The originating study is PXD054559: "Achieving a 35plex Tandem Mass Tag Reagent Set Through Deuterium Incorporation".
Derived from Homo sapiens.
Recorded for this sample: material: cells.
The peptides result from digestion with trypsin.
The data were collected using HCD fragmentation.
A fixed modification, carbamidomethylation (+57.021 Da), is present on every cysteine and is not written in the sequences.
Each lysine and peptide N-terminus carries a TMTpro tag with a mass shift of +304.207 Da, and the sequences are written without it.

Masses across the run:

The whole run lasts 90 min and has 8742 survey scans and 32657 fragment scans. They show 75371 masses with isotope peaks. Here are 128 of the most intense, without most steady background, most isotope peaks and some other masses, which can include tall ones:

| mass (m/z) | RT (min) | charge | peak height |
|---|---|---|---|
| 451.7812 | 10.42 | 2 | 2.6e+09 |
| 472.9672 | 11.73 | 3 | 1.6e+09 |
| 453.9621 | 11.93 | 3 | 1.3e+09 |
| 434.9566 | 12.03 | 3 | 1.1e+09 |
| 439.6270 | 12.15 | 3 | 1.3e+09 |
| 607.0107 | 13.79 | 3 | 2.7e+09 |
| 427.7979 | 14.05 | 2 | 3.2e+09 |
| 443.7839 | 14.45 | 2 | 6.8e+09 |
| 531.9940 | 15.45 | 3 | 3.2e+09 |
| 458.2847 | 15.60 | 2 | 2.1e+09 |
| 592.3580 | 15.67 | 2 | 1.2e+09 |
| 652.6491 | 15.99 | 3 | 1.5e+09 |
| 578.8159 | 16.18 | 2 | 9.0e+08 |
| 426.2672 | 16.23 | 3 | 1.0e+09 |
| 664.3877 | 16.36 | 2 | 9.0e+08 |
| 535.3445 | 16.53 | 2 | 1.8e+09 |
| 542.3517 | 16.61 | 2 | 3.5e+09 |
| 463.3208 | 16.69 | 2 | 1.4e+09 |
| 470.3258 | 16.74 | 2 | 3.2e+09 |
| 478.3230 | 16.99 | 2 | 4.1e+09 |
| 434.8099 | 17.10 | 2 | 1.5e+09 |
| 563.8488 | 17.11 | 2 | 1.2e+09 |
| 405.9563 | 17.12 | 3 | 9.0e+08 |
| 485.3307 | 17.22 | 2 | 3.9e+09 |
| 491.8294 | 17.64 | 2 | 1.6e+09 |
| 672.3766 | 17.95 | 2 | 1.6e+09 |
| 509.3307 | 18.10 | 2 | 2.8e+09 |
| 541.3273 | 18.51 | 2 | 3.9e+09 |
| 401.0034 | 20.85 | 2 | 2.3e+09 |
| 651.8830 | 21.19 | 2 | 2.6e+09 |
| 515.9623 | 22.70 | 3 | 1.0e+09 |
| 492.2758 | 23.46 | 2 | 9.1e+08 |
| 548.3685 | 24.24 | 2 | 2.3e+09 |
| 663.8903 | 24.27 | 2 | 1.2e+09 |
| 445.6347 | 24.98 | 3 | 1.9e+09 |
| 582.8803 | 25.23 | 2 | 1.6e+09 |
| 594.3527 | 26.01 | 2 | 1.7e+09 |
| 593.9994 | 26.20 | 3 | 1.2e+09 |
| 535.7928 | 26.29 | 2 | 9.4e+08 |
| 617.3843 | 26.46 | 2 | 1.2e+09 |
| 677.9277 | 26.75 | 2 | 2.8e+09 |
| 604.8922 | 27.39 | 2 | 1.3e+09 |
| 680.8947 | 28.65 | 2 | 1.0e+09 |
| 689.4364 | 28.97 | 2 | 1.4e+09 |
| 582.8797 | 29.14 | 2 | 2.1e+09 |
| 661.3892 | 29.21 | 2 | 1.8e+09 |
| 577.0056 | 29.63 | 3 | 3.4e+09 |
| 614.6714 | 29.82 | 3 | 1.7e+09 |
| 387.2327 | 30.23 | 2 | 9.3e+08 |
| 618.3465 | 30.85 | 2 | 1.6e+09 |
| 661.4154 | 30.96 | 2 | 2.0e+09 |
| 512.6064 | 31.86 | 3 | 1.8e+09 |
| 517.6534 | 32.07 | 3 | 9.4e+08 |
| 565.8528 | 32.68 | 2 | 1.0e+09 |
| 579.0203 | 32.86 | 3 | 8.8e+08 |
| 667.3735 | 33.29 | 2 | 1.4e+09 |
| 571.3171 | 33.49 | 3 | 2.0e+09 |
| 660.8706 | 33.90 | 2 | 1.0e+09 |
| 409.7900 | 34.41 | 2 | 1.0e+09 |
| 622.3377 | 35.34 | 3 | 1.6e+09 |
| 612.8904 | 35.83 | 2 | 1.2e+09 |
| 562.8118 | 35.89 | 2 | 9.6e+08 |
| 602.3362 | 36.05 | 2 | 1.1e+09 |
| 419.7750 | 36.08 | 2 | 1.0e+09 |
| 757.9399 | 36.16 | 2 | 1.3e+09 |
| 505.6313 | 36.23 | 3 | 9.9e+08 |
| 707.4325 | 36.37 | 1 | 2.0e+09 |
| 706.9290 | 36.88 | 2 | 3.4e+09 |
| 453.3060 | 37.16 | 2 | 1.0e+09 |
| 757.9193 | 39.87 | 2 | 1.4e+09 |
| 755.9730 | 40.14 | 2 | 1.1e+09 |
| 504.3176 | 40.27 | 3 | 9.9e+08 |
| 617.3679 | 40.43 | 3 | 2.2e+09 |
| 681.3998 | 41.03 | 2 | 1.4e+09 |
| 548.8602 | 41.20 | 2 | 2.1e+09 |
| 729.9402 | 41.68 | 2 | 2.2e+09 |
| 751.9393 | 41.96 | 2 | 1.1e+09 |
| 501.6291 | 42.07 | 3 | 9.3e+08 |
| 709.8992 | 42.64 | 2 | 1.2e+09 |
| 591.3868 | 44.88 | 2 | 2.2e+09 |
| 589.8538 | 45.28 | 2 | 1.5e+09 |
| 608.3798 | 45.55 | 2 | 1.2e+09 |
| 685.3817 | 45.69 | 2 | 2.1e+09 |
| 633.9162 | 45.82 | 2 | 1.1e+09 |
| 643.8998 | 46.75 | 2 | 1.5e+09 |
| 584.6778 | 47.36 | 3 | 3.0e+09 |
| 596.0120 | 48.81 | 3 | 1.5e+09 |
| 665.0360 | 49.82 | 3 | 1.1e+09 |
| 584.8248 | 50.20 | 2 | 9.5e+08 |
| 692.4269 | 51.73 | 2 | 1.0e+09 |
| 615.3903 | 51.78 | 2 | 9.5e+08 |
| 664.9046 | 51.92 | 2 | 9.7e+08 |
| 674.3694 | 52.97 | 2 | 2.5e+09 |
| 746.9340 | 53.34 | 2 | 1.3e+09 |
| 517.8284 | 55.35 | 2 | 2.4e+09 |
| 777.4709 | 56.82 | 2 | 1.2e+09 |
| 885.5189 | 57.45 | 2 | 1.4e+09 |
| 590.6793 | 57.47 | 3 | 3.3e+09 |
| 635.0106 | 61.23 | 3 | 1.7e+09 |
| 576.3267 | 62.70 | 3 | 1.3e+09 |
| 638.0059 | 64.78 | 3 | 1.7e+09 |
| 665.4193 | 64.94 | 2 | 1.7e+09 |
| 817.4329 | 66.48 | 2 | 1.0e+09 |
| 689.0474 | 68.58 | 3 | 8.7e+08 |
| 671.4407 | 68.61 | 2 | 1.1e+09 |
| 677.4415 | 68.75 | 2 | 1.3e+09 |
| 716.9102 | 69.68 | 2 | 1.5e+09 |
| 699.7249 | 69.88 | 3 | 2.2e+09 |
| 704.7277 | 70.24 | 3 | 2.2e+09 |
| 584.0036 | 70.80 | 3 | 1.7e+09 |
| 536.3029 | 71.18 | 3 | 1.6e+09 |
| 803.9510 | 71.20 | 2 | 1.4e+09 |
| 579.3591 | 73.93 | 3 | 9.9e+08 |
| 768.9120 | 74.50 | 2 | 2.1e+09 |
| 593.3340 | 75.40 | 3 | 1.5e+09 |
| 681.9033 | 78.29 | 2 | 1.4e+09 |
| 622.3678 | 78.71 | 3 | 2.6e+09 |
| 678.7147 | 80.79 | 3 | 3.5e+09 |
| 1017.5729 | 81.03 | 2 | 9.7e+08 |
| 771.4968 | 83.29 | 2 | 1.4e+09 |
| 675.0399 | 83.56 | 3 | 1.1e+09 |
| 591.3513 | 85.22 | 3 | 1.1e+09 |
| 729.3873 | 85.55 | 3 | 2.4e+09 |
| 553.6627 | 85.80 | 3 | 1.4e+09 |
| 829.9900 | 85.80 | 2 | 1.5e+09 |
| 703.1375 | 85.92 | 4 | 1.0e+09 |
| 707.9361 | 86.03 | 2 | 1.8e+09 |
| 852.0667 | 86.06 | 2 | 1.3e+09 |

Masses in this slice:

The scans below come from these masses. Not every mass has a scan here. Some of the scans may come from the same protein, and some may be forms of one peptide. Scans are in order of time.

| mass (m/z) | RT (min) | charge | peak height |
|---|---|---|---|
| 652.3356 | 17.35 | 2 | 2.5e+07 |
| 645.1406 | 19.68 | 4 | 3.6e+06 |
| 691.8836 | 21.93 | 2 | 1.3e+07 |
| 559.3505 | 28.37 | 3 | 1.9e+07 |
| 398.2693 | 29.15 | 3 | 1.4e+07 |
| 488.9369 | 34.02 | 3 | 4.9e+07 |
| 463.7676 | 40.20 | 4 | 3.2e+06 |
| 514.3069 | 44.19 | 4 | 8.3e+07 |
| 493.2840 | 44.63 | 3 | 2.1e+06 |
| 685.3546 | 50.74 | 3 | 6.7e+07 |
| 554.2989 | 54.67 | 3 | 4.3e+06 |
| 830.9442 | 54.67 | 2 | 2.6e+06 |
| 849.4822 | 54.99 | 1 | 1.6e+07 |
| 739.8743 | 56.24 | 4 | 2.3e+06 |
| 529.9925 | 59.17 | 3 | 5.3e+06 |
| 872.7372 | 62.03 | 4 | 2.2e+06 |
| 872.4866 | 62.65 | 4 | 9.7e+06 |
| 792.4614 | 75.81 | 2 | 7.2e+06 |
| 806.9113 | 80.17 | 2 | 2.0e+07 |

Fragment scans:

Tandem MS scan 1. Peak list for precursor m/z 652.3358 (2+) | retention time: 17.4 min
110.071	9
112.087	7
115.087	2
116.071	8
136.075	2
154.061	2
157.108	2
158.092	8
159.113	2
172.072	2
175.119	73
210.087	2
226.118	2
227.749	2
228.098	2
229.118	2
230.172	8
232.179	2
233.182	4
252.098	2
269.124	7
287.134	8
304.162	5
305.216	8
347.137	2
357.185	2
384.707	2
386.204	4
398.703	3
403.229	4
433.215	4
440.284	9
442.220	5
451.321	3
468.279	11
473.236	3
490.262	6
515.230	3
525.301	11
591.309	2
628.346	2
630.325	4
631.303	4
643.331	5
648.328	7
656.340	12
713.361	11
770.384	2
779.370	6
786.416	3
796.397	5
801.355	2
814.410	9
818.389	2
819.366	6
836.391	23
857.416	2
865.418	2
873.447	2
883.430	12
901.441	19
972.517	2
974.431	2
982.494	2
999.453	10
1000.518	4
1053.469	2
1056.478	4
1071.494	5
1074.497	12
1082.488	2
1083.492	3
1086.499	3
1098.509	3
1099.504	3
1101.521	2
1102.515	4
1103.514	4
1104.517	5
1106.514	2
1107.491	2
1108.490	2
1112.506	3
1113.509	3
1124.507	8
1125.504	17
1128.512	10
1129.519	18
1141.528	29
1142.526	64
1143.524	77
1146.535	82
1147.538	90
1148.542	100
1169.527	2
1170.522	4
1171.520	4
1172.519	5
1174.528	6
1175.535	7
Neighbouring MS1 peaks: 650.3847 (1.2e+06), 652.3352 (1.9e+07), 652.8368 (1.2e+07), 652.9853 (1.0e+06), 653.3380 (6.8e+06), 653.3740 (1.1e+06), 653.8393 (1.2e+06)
Peaks accounted for:
m/z 175.119: y(1)
m/z 304.162: y(2)
m/z 403.229: y(3)
m/z 490.262: y(4)
m/z 591.309: y(5)
m/z 648.328: y(6)
m/z 779.370: y(7)
m/z 836.391: y(8)
m/z 468.279: b(1)
m/z 525.301: b(2)
m/z 656.340: b(3)
m/z 713.361: b(4)
m/z 814.410: b(5)
m/z 901.441: b(6)
m/z 1000.518: b(7)
m/z 157.108: y(1)-H2O
m/z 158.092: y(1)-NH3
m/z 287.134: y(2)-NH3
m/z 386.204: y(3)-NH3
m/z 473.236: y(4)-NH3
m/z 630.325: y(6)-H2O
m/z 631.303: y(6)-NH3
m/z 818.389: y(8)-H2O
m/z 819.366: y(8)-NH3
m/z 796.397: b(5)-H2O
m/z 883.430: b(6)-H2O
m/z 982.494: b(7)-H2O
m/z 440.284: a(1)
m/z 628.346: a(3)
m/z 786.416: a(5)
m/z 873.447: a(6)
m/z 972.517: a(7)
m/z 643.331: parent-H2O(2+)
m/z 347.137: internal GMGT
m/z 112.087: immonium R-NH3
m/z 136.075: immonium Y
m/z 305.216: whole tag
Top candidate: YGMGTSVER
Match confidence: 99%
Also possible: nothing close
From: Pyruvate dehydrogenase E1 component subunit alpha, somatic form, mitochondrial (PDHA1, P08559)

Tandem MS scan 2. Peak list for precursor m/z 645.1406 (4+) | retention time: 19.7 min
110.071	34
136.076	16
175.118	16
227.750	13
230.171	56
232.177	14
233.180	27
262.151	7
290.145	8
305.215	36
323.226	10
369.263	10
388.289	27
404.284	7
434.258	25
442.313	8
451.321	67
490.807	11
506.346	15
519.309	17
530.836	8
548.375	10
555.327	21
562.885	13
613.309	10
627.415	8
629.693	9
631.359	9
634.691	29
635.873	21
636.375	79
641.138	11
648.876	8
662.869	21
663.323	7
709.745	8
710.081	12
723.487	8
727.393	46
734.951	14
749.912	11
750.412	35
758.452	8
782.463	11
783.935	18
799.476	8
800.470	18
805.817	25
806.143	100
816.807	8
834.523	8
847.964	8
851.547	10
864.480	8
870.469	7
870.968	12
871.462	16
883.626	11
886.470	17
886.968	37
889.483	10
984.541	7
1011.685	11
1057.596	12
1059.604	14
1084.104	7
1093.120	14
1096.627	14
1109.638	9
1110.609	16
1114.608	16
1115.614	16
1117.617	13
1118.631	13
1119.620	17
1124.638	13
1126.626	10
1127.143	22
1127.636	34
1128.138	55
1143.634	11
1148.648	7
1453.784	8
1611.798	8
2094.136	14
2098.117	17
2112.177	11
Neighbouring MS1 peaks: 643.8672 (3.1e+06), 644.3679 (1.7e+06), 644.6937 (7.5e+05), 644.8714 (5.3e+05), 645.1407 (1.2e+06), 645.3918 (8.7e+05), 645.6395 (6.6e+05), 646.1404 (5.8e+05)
Peaks accounted for:
m/z 451.321: y(1)
m/z 883.626: y(2)
m/z 442.313: y(2)(2+)
m/z 1011.685: y(3)
m/z 506.346: y(3)(2+)
m/z 562.885: y(4)(2+)
m/z 627.415: y(5)(2+)
m/z 734.951: y(7)(2+)
m/z 799.476: y(8)(2+)
m/z 369.263: b(1)(2+)
m/z 851.547: b(2)
m/z 490.807: b(3)(2+)
m/z 1109.638: b(4)
m/z 555.327: b(4)(2+)
m/z 662.869: b(6)(2+)
m/z 1453.784: b(7)
m/z 727.393: b(7)(2+)
m/z 783.935: b(8)(2+)
m/z 847.964: b(9)(2+)
m/z 709.745: b(10)(3+)
m/z 834.523: b(2)-NH3
m/z 305.215: whole tag
m/z 710.081: b(10)(3+)+i
Top candidate: KNEESQEIQKK
Match confidence: 99%
Also possible: nothing close
From: Rho-associated protein kinase 2 (ROCK2, O75116)

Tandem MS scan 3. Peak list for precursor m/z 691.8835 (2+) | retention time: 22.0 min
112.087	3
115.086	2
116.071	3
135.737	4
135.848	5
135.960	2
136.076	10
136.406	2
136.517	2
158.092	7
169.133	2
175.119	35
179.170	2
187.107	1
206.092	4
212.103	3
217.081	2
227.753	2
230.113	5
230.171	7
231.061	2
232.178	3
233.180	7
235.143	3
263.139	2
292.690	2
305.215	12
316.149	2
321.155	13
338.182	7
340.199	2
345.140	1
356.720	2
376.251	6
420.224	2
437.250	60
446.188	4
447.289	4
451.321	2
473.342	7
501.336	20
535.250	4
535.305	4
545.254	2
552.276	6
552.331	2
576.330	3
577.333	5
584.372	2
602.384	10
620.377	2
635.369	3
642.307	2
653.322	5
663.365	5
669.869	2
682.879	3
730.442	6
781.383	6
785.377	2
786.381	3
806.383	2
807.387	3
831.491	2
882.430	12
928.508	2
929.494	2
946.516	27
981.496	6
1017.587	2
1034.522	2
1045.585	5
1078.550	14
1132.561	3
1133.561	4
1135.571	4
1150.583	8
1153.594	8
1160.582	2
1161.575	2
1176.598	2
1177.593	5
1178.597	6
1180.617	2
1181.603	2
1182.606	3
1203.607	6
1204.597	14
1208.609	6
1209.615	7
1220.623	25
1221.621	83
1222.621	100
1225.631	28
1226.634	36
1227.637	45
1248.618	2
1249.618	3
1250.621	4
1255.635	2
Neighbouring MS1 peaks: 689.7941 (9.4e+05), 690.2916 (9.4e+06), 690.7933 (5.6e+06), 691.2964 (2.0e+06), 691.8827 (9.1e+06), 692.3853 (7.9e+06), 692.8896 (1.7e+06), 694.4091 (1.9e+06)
Peaks accounted for:
m/z 175.119: y(1)
m/z 338.182: y(2)
m/z 437.250: y(3)
m/z 552.276: y(4)
m/z 653.322: y(5)
m/z 781.383: y(6)
m/z 882.430: y(7)
m/z 981.496: y(8)
m/z 501.336: b(2)
m/z 602.384: b(3)
m/z 730.442: b(4)
m/z 831.491: b(5)
m/z 946.516: b(6)
m/z 1045.585: b(7)
m/z 158.092: y(1)-NH3
m/z 321.155: y(2)-NH3
m/z 420.224: y(3)-NH3
m/z 535.250: y(4)-NH3
m/z 584.372: b(3)-H2O
m/z 928.508: b(6)-H2O
m/z 929.494: b(6)-NH3
m/z 473.342: a(2)
m/z 1017.587: a(7)
m/z 682.879: parent-H2O(2+)
m/z 316.149: internal TDV
m/z 345.140: internal QTD
m/z 446.188: internal TQTD
m/z 112.087: immonium R-NH3
m/z 136.076: immonium Y
m/z 305.215: whole tag
Top candidate: PVTQTDVYR
Match confidence: 99%
Also possible: nothing close
From: Rho-associated protein kinase 2 (ROCK2, O75116)

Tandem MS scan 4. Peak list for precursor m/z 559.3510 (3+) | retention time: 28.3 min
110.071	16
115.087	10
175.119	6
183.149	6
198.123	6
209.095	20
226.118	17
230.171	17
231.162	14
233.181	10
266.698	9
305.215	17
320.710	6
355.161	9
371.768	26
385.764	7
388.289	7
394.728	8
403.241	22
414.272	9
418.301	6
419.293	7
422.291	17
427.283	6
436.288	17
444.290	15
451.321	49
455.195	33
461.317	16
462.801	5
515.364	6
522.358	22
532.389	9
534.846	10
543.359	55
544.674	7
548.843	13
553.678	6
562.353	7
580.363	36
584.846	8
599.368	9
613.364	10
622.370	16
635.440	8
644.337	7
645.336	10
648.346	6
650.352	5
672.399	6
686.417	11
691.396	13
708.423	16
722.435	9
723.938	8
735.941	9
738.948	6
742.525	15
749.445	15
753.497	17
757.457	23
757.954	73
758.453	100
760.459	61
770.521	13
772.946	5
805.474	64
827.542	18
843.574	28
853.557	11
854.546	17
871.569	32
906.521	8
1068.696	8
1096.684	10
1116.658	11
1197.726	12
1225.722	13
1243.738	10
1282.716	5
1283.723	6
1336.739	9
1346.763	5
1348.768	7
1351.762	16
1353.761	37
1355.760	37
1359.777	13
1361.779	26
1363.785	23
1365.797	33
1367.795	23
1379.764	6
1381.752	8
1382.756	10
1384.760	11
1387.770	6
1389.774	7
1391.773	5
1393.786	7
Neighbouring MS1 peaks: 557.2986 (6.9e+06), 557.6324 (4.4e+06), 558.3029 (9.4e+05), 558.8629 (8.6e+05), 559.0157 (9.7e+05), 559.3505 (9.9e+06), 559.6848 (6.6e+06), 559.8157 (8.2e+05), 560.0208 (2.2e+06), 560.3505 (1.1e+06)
Peaks accounted for:
m/z 451.321: y(1)
m/z 580.363: y(2)
m/z 708.423: y(3)
m/z 805.474: y(4)
m/z 403.241: y(4)(2+)
m/z 906.521: y(5)
m/z 1116.658: y(7)
m/z 461.317: b(1)
m/z 231.162: b(1)(2+)
m/z 770.521: b(4)
m/z 385.764: b(4)(2+)
m/z 871.569: b(5)
m/z 436.288: b(5)(2+)
m/z 1096.684: b(7)
m/z 548.843: b(7)(2+)
m/z 1225.722: b(8)
m/z 613.364: b(8)(2+)
m/z 562.353: y(2)-H2O
m/z 691.396: y(3)-NH3
m/z 394.728: y(4)-NH3(2+)
m/z 1197.726: y(8)-H2O
m/z 599.368: y(8)-H2O(2+)
m/z 543.359: b(2)-NH3
m/z 320.710: b(3)-NH3(2+)
m/z 753.497: b(4)-NH3
m/z 853.557: b(5)-H2O
m/z 854.546: b(5)-NH3
m/z 427.283: b(5)-H2O(2+)
m/z 532.389: a(2)
m/z 742.525: a(4)
m/z 843.574: a(5)
m/z 553.678: parent-NH3(3+)
m/z 355.161: internal PQE
m/z 305.215: whole tag
Top candidate: RVPLTPQEK
Match confidence: 99%
Also possible: nothing close
From: N-acetylgalactosaminyltransferase 7 (GALNT7, Q86SF2)

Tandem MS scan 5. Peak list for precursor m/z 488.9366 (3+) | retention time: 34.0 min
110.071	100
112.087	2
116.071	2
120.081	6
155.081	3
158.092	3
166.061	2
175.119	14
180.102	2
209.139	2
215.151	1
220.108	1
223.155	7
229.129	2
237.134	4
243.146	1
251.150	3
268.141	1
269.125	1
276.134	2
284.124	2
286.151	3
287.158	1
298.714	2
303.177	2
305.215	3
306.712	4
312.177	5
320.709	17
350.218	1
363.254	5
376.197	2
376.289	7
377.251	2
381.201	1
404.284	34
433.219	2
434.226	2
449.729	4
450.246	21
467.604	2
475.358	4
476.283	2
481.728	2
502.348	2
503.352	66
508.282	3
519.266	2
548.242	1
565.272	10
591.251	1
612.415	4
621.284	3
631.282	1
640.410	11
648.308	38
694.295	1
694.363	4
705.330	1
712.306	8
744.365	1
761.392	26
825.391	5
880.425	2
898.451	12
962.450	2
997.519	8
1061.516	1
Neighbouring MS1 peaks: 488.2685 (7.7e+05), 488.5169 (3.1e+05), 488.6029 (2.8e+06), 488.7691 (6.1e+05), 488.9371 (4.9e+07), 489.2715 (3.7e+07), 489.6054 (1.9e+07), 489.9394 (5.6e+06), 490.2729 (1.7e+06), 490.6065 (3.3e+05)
Peaks accounted for:
m/z 175.119: y(1)
m/z 303.177: y(2)
m/z 450.246: y(3)
m/z 565.272: y(4)
m/z 712.306: y(5)
m/z 825.391: y(6)
m/z 962.450: y(7)
m/z 481.728: y(7)(2+)
m/z 1061.516: y(8)
m/z 404.284: b(1)
m/z 503.352: b(2)
m/z 640.410: b(3)
m/z 320.709: b(3)(2+)
m/z 377.251: b(4)(2+)
m/z 508.282: b(6)(2+)
m/z 158.092: y(1)-NH3
m/z 286.151: y(2)-NH3
m/z 433.219: y(3)-NH3
m/z 548.242: y(4)-NH3
m/z 648.308: y(5)-CH4SO
m/z 694.295: y(5)-H2O
m/z 761.392: y(6)-CH4SO
m/z 898.451: y(7)-CH4SO
m/z 449.729: y(7)-CH4SO(2+)
m/z 997.519: y(8)-CH4SO
m/z 376.289: a(1)
m/z 475.358: a(2)
m/z 612.415: a(3)
m/z 467.604: parent-CH4SO(3+)
m/z 209.139: internal VH-CO
m/z 223.155: internal HI-CO
m/z 237.134: internal VH
m/z 251.150: internal HI
m/z 276.134: internal FQ
m/z 350.218: internal VHI
m/z 110.071: immonium H
m/z 112.087: immonium R-NH3
m/z 120.081: immonium F
m/z 305.215: whole tag
Top candidate: VVHIM(+15.99)DFQR
Match confidence: 99%
Also possible: nothing close
From: Matrin-3 (MATR3, P43243)

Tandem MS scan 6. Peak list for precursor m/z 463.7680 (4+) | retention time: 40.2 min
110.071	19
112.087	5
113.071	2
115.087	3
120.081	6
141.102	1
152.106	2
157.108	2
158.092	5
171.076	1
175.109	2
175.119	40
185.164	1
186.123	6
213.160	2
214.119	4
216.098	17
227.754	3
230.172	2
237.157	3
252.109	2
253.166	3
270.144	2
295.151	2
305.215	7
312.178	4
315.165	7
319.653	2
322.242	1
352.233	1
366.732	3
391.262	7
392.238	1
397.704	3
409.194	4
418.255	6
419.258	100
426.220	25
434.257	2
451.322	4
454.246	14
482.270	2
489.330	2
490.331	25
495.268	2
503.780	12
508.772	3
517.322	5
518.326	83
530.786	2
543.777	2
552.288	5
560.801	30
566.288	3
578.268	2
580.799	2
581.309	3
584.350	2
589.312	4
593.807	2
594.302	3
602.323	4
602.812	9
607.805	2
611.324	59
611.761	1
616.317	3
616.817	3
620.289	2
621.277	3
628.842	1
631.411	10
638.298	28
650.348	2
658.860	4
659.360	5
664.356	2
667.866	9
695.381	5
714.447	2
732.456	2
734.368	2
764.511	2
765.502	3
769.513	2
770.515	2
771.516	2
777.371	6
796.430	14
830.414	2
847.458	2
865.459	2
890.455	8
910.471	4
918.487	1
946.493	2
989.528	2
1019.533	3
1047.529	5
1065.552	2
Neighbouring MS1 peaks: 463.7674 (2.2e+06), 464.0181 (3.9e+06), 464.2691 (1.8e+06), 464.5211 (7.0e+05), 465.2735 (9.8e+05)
Peaks accounted for:
m/z 175.119: y(1)
m/z 312.178: y(2)
m/z 426.220: y(3)
m/z 638.298: y(5)
m/z 319.653: y(5)(2+)
m/z 397.704: y(6)(2+)
m/z 454.246: y(7)(2+)
m/z 503.780: y(8)(2+)
m/z 560.801: y(9)(2+)
m/z 611.324: y(10)(2+)
m/z 667.866: y(11)(2+)
m/z 419.258: b(1)
m/z 518.326: b(2)
m/z 631.411: b(3)
m/z 732.456: b(4)
m/z 157.108: y(1)-H2O
m/z 158.092: y(1)-NH3
m/z 295.151: y(2)-NH3
m/z 409.194: y(3)-NH3
m/z 620.289: y(5)-H2O
m/z 621.277: y(5)-NH3
m/z 777.371: y(6)-NH3
m/z 890.455: y(7)-NH3
m/z 989.528: y(8)-NH3
m/z 495.268: y(8)-NH3(2+)
m/z 552.288: y(9)-NH3(2+)
m/z 602.323: y(10)-H2O(2+)
m/z 602.812: y(10)-NH3(2+)
m/z 658.860: y(11)-H2O(2+)
m/z 659.360: y(11)-NH3(2+)
m/z 714.447: b(4)-H2O
m/z 391.262: a(1)
m/z 490.331: a(2)
m/z 185.164: internal VL-CO
m/z 186.123: internal NV-CO
m/z 213.160: internal VL
m/z 214.119: internal NV
m/z 216.098: internal TN
m/z 252.109: internal NH
m/z 315.165: internal TNV
m/z 482.270: internal LRPD
m/z 110.071: immonium H
m/z 112.087: immonium R-NH3
m/z 305.215: whole tag
Top candidate: NVLTNVLRPDNHR
Match confidence: 99%
Also possible: nothing close
From: Partitioning defective 6 homolog beta (PARD6B, Q9BYG5)

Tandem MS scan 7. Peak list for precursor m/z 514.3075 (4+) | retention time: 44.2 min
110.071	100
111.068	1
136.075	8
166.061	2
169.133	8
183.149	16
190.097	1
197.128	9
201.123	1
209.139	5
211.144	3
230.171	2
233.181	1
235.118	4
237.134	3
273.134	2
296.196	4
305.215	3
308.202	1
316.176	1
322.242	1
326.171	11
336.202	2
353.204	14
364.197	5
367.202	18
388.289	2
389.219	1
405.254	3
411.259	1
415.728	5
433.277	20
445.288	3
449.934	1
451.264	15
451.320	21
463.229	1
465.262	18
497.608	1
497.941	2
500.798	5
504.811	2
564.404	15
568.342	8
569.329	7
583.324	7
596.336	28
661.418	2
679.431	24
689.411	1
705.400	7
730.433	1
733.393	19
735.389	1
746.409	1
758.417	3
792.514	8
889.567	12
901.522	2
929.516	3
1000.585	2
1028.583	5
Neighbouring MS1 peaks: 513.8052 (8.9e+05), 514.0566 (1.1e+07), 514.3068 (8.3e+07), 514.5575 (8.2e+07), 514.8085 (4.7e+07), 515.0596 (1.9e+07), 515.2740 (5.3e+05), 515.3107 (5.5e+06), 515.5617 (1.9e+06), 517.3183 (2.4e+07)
Peaks accounted for:
m/z 451.320: y(1)
m/z 564.404: y(2)
m/z 679.431: y(3)
m/z 792.514: y(4)
m/z 889.567: y(5)
m/z 445.288: y(5)(2+)
m/z 661.418: y(9)(2+)
m/z 433.277: b(1)
m/z 596.336: b(2)
m/z 733.393: b(3)
m/z 367.202: b(3)(2+)
m/z 415.728: b(4)(2+)
m/z 929.516: b(5)
m/z 465.262: b(5)(2+)
m/z 1028.583: b(6)
m/z 583.324: b(7)(2+)
m/z 389.219: b(7)(3+)
m/z 497.608: b(10)(3+)
m/z 504.811: y(6)-H2O(2+)
m/z 568.342: a(2)
m/z 705.400: a(3)
m/z 901.522: a(5)
m/z 1000.585: a(6)
m/z 169.133: internal PV-CO
m/z 183.149: internal PL-CO
m/z 197.128: internal PV
m/z 209.139: internal VH-CO
m/z 211.144: internal PL
m/z 235.118: internal HP
m/z 237.134: internal VH
m/z 296.196: internal PVV
m/z 326.171: internal PLD
m/z 336.202: internal VVH
m/z 463.229: internal HPLD
m/z 110.071: immonium H
m/z 136.075: immonium Y
m/z 305.215: whole tag
m/z 497.941: b(10)(3+)+i
Top candidate: QYHPVVHPLDLK
Match confidence: 99%
Also possible: nothing close
From: Kinetochore-associated protein NSL1 homolog (NSL1, Q96IY1)

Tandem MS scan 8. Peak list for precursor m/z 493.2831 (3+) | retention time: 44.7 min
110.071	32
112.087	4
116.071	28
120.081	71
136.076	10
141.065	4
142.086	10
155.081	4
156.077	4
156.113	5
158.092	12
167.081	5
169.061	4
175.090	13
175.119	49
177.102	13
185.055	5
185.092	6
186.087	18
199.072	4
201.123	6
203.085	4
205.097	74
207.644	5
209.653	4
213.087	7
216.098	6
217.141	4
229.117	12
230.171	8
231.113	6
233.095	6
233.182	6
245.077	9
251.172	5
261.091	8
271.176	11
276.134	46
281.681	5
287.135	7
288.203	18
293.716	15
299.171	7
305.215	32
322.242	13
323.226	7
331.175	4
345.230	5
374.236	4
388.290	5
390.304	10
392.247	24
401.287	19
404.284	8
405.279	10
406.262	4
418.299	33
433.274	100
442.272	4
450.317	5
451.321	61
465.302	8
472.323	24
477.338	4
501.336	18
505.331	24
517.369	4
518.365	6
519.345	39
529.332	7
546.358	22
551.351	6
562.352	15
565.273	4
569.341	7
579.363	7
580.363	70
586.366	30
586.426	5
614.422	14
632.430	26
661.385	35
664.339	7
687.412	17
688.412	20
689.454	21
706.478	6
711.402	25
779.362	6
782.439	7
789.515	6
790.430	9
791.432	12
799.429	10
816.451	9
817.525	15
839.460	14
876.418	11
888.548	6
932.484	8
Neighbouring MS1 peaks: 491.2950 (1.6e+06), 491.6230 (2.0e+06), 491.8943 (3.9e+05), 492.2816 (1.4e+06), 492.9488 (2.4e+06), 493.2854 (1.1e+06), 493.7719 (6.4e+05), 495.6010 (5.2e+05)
Peaks accounted for:
m/z 175.119: y(1)
m/z 288.203: y(2)
m/z 401.287: y(3)
m/z 472.323: y(4)
m/z 586.366: y(5)
m/z 687.412: y(6)
m/z 816.451: y(7)
m/z 433.274: b(1)
m/z 546.358: b(2)
m/z 661.385: b(3)
m/z 790.430: b(4)
m/z 158.092: y(1)-NH3
m/z 271.176: y(2)-NH3
m/z 569.341: y(5)-NH3
m/z 799.429: y(7)-NH3
m/z 529.332: b(2)-NH3
m/z 405.279: a(1)
m/z 518.365: a(2)
m/z 287.135: internal TNA
m/z 299.171: internal NAL
m/z 112.087: immonium R-NH3
m/z 305.215: whole tag
m/z 688.412: y(6)+i
m/z 791.432: b(4)+i
Top candidate: QLDETNALLR with an M+1 precursor
Match confidence: 99%
Also possible: nothing close
From: Rho-associated protein kinase 2 (ROCK2, O75116)

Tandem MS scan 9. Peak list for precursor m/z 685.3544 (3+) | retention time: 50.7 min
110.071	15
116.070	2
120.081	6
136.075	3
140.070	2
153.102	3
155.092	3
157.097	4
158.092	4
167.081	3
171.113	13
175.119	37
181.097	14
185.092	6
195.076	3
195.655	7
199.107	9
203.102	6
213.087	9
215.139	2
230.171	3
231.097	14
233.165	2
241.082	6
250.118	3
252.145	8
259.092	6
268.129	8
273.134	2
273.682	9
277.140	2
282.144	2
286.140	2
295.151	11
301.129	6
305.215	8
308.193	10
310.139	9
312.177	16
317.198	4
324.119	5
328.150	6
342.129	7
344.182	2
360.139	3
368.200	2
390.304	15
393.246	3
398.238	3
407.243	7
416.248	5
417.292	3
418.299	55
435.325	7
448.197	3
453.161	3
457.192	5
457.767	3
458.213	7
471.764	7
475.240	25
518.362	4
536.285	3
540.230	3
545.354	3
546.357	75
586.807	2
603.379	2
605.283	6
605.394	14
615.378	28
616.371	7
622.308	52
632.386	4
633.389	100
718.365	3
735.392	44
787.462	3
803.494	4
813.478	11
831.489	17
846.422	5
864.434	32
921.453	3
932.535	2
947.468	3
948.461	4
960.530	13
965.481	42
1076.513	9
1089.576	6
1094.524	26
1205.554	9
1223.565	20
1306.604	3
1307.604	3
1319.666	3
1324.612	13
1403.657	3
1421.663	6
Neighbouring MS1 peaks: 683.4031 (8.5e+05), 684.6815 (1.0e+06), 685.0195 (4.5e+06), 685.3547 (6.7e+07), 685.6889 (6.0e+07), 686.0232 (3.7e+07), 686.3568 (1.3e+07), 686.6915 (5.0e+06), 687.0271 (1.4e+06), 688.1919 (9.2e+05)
Peaks accounted for:
m/z 175.119: y(1)
m/z 312.177: y(2)
m/z 475.240: y(3)
m/z 622.308: y(4)
m/z 735.392: y(5)
m/z 368.200: y(5)(2+)
m/z 864.434: y(6)
m/z 965.481: y(7)
m/z 1094.524: y(8)
m/z 1223.565: y(9)
m/z 1324.612: y(10)
m/z 1421.663: y(11)
m/z 418.299: b(1)
m/z 546.357: b(2)
m/z 633.389: b(3)
m/z 831.489: b(5)
m/z 960.530: b(6)
m/z 1089.576: b(7)
m/z 1319.666: b(9)
m/z 158.092: y(1)-NH3
m/z 295.151: y(2)-NH3
m/z 458.213: y(3)-NH3
m/z 605.283: y(4)-NH3
m/z 718.365: y(5)-NH3
m/z 846.422: y(6)-H2O
m/z 947.468: y(7)-H2O
m/z 948.461: y(7)-NH3
m/z 1076.513: y(8)-H2O
m/z 1205.554: y(9)-H2O
m/z 1306.604: y(10)-H2O
m/z 1403.657: y(11)-H2O
m/z 615.378: b(3)-H2O
m/z 813.478: b(5)-H2O
m/z 390.304: a(1)
m/z 518.362: a(2)
m/z 605.394: a(3)
m/z 803.494: a(5)
m/z 932.535: a(6)
m/z 157.097: internal SP-CO
m/z 167.081: internal SP-H2O
m/z 171.113: internal PT-CO
m/z 181.097: internal PT-H2O
m/z 185.092: internal SP
m/z 199.107: internal PT
m/z 203.102: internal TE-CO
m/z 213.087: internal TE-H2O
m/z 231.097: internal TE
m/z 241.082: internal EE-H2O
m/z 259.092: internal EE
m/z 268.129: internal SPT-H2O
m/z 273.134: internal YH-CO
m/z 286.140: internal SPT
m/z 301.129: internal YH
m/z 310.139: internal PTE-H2O
m/z 328.150: internal PTE
m/z 342.129: internal TEE-H2O
m/z 344.182: internal TEI
m/z 360.139: internal TEE
m/z 448.197: internal FYH
m/z 457.192: internal PTEE
m/z 110.071: immonium H
m/z 120.081: immonium F
m/z 136.075: immonium Y
m/z 305.215: whole tag
m/z 1307.604: y(10)-H2O+i
Top candidate: IQSPTEETEIFYHR
Match confidence: 99%
Also possible: nothing close
From: Sideroflexin-4 (SFXN4, Q6P4A7)

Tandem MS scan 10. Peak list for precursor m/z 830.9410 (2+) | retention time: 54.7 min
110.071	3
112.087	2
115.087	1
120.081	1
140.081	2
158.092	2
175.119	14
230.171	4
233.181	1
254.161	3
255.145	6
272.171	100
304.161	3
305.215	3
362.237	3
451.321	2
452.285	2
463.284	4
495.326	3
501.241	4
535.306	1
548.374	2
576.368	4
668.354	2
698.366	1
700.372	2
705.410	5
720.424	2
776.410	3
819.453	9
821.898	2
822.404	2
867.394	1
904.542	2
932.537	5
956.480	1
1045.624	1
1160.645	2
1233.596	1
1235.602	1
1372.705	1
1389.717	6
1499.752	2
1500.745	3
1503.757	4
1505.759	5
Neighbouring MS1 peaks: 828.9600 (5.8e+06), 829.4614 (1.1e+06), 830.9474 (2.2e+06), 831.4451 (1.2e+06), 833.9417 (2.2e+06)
Peaks accounted for:
m/z 175.119: y(1)
m/z 272.171: y(2)
m/z 501.241: y(4)
m/z 956.480: y(8)
m/z 362.237: b(1)
m/z 463.284: b(2)
m/z 576.368: b(3)
m/z 705.410: b(4)
m/z 819.453: b(5)
m/z 932.537: b(6)
m/z 1045.624: b(7)
m/z 1160.645: b(8)
m/z 1389.717: b(10)
m/z 158.092: y(1)-NH3
m/z 254.161: y(2)-H2O
m/z 255.145: y(2)-NH3
m/z 548.374: a(3)
m/z 904.542: a(6)
m/z 112.087: immonium R-NH3
m/z 305.215: whole tag
Top candidate: GTIENILDNDPR
Match confidence: 90%
Also possible: nothing close
From: M-phase inducer phosphatase 1 (CDC25A, P30304)

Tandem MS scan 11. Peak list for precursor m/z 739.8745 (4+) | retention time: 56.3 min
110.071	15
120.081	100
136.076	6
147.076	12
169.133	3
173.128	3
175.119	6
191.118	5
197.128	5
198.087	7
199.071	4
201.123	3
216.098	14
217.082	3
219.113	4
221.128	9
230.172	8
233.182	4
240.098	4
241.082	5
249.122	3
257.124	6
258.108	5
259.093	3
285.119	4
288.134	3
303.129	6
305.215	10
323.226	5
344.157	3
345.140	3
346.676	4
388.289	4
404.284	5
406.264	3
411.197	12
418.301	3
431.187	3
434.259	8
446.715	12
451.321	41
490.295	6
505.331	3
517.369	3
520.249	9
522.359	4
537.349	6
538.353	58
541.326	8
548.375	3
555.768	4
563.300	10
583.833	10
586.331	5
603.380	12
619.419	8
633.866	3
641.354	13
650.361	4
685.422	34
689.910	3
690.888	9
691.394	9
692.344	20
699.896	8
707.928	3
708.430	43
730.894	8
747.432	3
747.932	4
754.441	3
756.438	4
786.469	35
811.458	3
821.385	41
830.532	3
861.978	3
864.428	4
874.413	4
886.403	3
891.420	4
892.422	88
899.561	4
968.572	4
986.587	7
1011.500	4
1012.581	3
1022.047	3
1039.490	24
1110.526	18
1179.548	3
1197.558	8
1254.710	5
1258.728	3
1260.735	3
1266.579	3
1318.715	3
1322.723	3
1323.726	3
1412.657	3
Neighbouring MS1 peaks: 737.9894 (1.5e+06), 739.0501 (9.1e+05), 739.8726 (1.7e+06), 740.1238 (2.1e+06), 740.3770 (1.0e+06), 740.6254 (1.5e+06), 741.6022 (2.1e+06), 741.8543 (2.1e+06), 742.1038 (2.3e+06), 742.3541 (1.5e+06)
Peaks accounted for:
m/z 451.321: y(1)
m/z 538.353: y(2)
m/z 685.422: y(3)
m/z 786.469: y(4)
m/z 899.561: y(5)
m/z 986.587: y(6)
m/z 434.259: b(1)
m/z 563.300: b(2)
m/z 692.344: b(3)
m/z 821.385: b(4)
m/z 892.422: b(5)
m/z 1039.490: b(6)
m/z 1110.526: b(7)
m/z 1197.558: b(8)
m/z 1412.657: b(10)
m/z 968.572: y(6)-H2O
m/z 874.413: b(5)-H2O
m/z 1179.548: b(8)-H2O
m/z 1266.579: b(9)-H2O
m/z 406.264: a(1)
m/z 864.428: a(5)
m/z 1011.500: a(6)
m/z 173.128: internal SL-CO
m/z 191.118: internal AF-CO
m/z 198.087: internal SQ-H2O
m/z 201.123: internal SL
m/z 216.098: internal SQ
m/z 219.113: internal AF
m/z 221.128: internal TF-CO
m/z 241.082: internal EE-H2O
m/z 249.122: internal TF
m/z 257.124: internal QGA
m/z 259.093: internal EE
m/z 285.119: internal SSQ-H2O
m/z 303.129: internal SSQ
m/z 344.157: internal SQGA
m/z 431.187: internal QSSQ
m/z 120.081: immonium F
m/z 305.215: whole tag
Top candidate: EEEEAFASSQSSQGAQSLTFSK
Match confidence: 99%
Also possible: nothing close
From: Rab5 GDP/GTP exchange factor (RABGEF1, Q9UJ41)

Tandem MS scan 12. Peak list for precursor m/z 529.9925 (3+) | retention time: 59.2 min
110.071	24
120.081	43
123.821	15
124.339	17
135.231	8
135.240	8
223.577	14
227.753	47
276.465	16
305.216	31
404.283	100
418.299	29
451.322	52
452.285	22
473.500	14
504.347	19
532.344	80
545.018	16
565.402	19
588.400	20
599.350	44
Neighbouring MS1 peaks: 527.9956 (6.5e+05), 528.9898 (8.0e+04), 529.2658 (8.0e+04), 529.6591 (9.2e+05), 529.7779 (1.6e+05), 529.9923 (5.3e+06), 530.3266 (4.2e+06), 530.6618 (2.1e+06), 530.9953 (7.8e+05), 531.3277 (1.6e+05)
Peaks accounted for: no ion series assigned
Top candidate: no confident match

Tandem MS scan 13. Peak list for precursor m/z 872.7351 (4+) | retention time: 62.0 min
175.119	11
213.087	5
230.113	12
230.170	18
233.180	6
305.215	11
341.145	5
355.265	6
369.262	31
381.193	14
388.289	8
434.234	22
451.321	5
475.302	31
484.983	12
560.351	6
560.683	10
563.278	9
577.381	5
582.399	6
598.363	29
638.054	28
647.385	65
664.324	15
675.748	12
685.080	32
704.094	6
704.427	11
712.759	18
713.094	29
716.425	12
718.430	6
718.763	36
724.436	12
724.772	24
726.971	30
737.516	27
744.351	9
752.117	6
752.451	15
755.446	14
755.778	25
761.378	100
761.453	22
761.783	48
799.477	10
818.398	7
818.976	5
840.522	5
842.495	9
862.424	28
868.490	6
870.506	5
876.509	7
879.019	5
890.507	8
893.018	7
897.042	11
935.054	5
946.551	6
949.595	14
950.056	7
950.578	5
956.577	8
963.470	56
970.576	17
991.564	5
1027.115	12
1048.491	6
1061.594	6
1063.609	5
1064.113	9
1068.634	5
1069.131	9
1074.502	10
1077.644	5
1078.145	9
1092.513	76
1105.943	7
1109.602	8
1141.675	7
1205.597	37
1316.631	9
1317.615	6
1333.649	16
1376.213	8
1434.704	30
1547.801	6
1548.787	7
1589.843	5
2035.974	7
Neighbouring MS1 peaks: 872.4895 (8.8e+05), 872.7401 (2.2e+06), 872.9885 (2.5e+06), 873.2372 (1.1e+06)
Peaks accounted for:
m/z 175.119: y(1)
m/z 434.234: y(4)
m/z 563.278: y(5)
m/z 664.324: y(6)
m/z 761.378: y(7)
m/z 381.193: y(7)(2+)
m/z 862.424: y(8)
m/z 963.470: y(9)
m/z 1092.513: y(10)
m/z 1205.597: y(11)
m/z 1333.649: y(12)
m/z 1434.704: y(13)
m/z 1547.801: y(14)
m/z 737.516: b(1)
m/z 369.262: b(1)(2+)
m/z 949.595: b(3)
m/z 475.302: b(3)(2+)
m/z 726.971: b(5)(2+)
m/z 484.983: b(5)(3+)
m/z 560.351: b(7)(3+)
m/z 897.042: b(8)(2+)
m/z 598.363: b(8)(3+)
m/z 970.576: b(9)(2+)
m/z 647.385: b(9)(3+)
m/z 1027.115: b(10)(2+)
m/z 685.080: b(10)(3+)
m/z 1077.644: b(11)(2+)
m/z 718.763: b(11)(3+)
m/z 1141.675: b(12)(2+)
m/z 761.453: b(12)(3+)
m/z 744.351: y(7)-NH3
m/z 1074.502: y(10)-H2O
m/z 1316.631: y(12)-NH3
m/z 1068.634: b(11)-H2O(2+)
m/z 1069.131: b(11)-NH3(2+)
m/z 213.087: internal PD
m/z 230.113: internal TQ
m/z 341.145: internal PEN
m/z 716.425: internal PDAK
m/z 305.215: whole tag
m/z 560.683: b(7)(3+)+i
m/z 761.783: b(12)(3+)+i
m/z 1078.145: b(11)(2+)+i
Top candidate: KPDAKPENFITQIETTPTETASR with an M+1 precursor
Match confidence: 90%
Also possible: nothing close
From: Kinetochore-associated protein NSL1 homolog (NSL1, Q96IY1)

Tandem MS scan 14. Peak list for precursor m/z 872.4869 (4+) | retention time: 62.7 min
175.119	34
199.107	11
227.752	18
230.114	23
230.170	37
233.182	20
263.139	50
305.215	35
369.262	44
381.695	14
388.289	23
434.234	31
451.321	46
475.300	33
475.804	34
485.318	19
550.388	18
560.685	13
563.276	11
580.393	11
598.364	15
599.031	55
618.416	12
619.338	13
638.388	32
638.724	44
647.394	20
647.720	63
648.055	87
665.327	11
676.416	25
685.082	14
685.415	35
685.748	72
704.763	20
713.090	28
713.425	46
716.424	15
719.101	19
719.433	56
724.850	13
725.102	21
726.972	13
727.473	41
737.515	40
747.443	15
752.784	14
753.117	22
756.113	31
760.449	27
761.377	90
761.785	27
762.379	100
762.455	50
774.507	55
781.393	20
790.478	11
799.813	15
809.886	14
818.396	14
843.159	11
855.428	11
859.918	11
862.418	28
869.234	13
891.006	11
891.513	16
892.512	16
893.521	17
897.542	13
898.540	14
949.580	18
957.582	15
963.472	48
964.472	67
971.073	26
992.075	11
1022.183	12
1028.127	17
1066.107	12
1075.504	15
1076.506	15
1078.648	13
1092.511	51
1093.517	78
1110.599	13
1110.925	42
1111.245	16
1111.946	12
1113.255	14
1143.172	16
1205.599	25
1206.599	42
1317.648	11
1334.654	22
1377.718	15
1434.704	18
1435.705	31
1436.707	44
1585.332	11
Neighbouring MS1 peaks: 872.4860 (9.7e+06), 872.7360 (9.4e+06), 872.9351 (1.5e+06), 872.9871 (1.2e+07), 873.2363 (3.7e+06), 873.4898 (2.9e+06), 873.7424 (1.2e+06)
Peaks accounted for:
m/z 175.119: y(1)
m/z 434.234: y(4)
m/z 563.276: y(5)
m/z 761.377: y(7)
m/z 862.418: y(8)
m/z 963.472: y(9)
m/z 1092.511: y(10)
m/z 1205.599: y(11)
m/z 1434.704: y(13)
m/z 737.515: b(1)
m/z 369.262: b(1)(2+)
m/z 949.580: b(3)
m/z 475.300: b(3)(2+)
m/z 726.972: b(5)(2+)
m/z 598.364: b(8)(3+)
m/z 647.394: b(9)(3+)
m/z 685.082: b(10)(3+)
m/z 1075.504: y(10)-NH3
m/z 716.424: internal PDAK
m/z 305.215: whole tag
m/z 475.804: b(3)(2+)+i
m/z 1076.506: y(10)-NH3+i
m/z 1435.705: y(13)+i
m/z 1436.707: y(13)+2i
Top candidate: KPDAKPENFITQIETTPTETASR
Match confidence: 99%
Also possible: nothing close
From: Kinetochore-associated protein NSL1 homolog (NSL1, Q96IY1)

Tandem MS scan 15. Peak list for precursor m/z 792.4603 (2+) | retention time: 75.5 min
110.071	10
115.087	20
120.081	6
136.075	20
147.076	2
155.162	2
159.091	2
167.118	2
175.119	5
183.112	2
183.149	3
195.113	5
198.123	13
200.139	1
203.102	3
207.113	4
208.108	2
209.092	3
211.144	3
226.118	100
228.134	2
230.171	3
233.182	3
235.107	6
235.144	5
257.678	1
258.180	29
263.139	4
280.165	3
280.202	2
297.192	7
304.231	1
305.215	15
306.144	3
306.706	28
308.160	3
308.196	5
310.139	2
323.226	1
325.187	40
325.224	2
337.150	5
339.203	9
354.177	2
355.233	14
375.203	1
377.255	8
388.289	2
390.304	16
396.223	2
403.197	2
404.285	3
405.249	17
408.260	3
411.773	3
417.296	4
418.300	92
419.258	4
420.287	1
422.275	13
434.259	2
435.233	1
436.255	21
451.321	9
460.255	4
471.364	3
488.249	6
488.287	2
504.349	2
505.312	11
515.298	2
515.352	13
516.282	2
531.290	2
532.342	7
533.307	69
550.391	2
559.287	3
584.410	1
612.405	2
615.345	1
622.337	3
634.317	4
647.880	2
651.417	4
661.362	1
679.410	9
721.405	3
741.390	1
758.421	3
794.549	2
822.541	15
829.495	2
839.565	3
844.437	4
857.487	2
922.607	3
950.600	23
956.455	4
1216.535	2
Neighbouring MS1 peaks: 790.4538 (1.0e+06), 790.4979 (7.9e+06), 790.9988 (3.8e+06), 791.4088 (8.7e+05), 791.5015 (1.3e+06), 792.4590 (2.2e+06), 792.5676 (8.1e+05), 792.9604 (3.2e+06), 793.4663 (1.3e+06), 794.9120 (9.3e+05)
Peaks accounted for:
m/z 147.076: y(2)
m/z 310.139: y(3)
m/z 634.317: y(6)
m/z 418.300: b(1)
m/z 515.352: b(2)
m/z 612.405: b(3)
m/z 822.541: b(5)
m/z 950.600: b(6)
m/z 390.304: a(1)
m/z 584.410: a(3)
m/z 794.549: a(5)
m/z 922.607: a(6)
m/z 308.196: internal PPL
m/z 325.187: internal PQV
m/z 339.203: internal PLQ
m/z 354.177: internal QPQ
m/z 405.249: internal PPPL
m/z 436.255: internal PPLQ
m/z 488.249: internal PQVY
m/z 533.307: internal PPPLQ
m/z 559.287: internal PQVYA
m/z 136.075: immonium Y
m/z 305.215: whole tag
Top candidate: LPPPLQPQVYAG
Match confidence: 99%
Also possible: nothing close
From: Rab5 GDP/GTP exchange factor (RABGEF1, Q9UJ41)

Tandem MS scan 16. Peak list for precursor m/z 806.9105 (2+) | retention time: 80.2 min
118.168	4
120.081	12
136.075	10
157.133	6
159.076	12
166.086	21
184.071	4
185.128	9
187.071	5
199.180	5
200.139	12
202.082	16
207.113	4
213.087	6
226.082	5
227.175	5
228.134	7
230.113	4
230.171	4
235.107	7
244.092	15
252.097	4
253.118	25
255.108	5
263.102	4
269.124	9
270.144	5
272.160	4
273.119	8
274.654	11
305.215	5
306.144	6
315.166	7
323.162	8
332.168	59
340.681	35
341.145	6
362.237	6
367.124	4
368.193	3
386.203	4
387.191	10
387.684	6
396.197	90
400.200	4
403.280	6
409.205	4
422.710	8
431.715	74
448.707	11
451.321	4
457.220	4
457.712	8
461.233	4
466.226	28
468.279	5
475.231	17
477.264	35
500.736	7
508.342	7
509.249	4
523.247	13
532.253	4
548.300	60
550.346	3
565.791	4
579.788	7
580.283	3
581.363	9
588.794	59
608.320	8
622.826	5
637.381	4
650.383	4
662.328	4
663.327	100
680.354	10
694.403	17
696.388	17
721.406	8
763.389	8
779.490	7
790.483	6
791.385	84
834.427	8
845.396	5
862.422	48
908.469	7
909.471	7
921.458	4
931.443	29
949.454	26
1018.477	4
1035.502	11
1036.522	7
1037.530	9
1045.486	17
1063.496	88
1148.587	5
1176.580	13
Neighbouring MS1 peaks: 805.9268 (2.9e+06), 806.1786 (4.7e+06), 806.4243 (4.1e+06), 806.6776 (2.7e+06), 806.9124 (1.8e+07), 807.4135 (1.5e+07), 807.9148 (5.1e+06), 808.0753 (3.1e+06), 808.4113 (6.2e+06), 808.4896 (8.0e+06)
Peaks accounted for:
m/z 166.086: y(1)
m/z 253.118: y(2)
m/z 362.237: b(1)
m/z 477.264: b(2)
m/z 548.300: b(3)
m/z 663.327: b(4)
m/z 791.385: b(5)
m/z 862.422: b(6)
m/z 949.454: b(7)
m/z 1063.496: b(8)
m/z 1176.580: b(9)
m/z 235.107: y(2)-H2O
m/z 306.144: y(3)-H2O
m/z 845.396: b(6)-NH3
m/z 931.443: b(7)-H2O
m/z 1045.486: b(8)-H2O
m/z 763.389: a(5)
m/z 834.427: a(6)
m/z 921.458: a(7)
m/z 1035.502: a(8)
m/z 1148.587: a(9)
m/z 255.108: internal ASN-H2O
m/z 272.160: internal LAS
m/z 273.119: internal ASN
m/z 315.166: internal SNI
m/z 386.203: internal ASNI
m/z 120.081: immonium F
m/z 305.215: whole tag
Top candidate: GDADQASNILASF
Match confidence: 99%
Also possible: nothing close
From: Matrin-3 (MATR3, P43243)

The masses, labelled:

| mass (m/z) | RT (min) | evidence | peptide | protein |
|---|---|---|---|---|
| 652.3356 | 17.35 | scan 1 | YGMGTSVER | PDHA1 |
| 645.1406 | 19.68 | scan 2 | KNEESQEIQKK | ROCK2 |
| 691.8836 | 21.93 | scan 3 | PVTQTDVYR | ROCK2 |
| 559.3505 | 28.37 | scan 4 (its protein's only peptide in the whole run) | RVPLTPQEK | GALNT7 (rests on one peptide) |
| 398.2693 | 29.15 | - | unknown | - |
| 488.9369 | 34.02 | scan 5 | VVHIM(+15.99)DFQR | MATR3 |
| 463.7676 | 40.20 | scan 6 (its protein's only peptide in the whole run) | NVLTNVLRPDNHR | PARD6B (rests on one peptide) |
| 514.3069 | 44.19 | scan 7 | QYHPVVHPLDLK | NSL1 |
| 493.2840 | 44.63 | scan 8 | QLDETNALLR with an M+1 precursor | ROCK2 |
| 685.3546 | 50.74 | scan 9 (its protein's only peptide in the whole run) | IQSPTEETEIFYHR | SFXN4 (rests on one peptide) |
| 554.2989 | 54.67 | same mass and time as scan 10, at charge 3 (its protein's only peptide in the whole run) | GTIENILDNDPR | CDC25A (rests on one peptide) |
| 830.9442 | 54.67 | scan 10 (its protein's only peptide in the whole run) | GTIENILDNDPR | CDC25A (rests on one peptide) |
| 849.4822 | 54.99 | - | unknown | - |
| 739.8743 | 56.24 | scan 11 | EEEEAFASSQSSQGAQSLTFSK | RABGEF1 |
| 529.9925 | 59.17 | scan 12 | unknown | - |
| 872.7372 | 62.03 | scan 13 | KPDAKPENFITQIETTPTETASR with an M+1 precursor | NSL1 |
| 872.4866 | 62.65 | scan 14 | KPDAKPENFITQIETTPTETASR | NSL1 |
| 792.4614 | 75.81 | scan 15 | LPPPLQPQVYAG | RABGEF1 |
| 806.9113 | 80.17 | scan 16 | GDADQASNILASF | MATR3 |

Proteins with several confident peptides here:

- Scans 2, 3 and 8: 3 peptides of Rho-associated protein kinase 2 (ROCK2, O75116). These scans cover residues 438-448, 563-572 and 1210-1218 of its 1388 residues.
- Scans 5 and 16: 2 peptides of Matrin-3 (MATR3, P43243). These scans cover residues 103-115 and 399-407 of its 847 residues.
- Scans 7, 13 and 14: 2 peptides of Kinetochore-associated protein NSL1 homolog (NSL1, Q96IY1). These scans cover residues 150-161 and 227-249 of its 281 residues.
- Scans 11 and 15: 2 peptides of Rab5 GDP/GTP exchange factor (RABGEF1, Q9UJ41). These scans cover residues 64-85 and 480-491 of its 491 residues.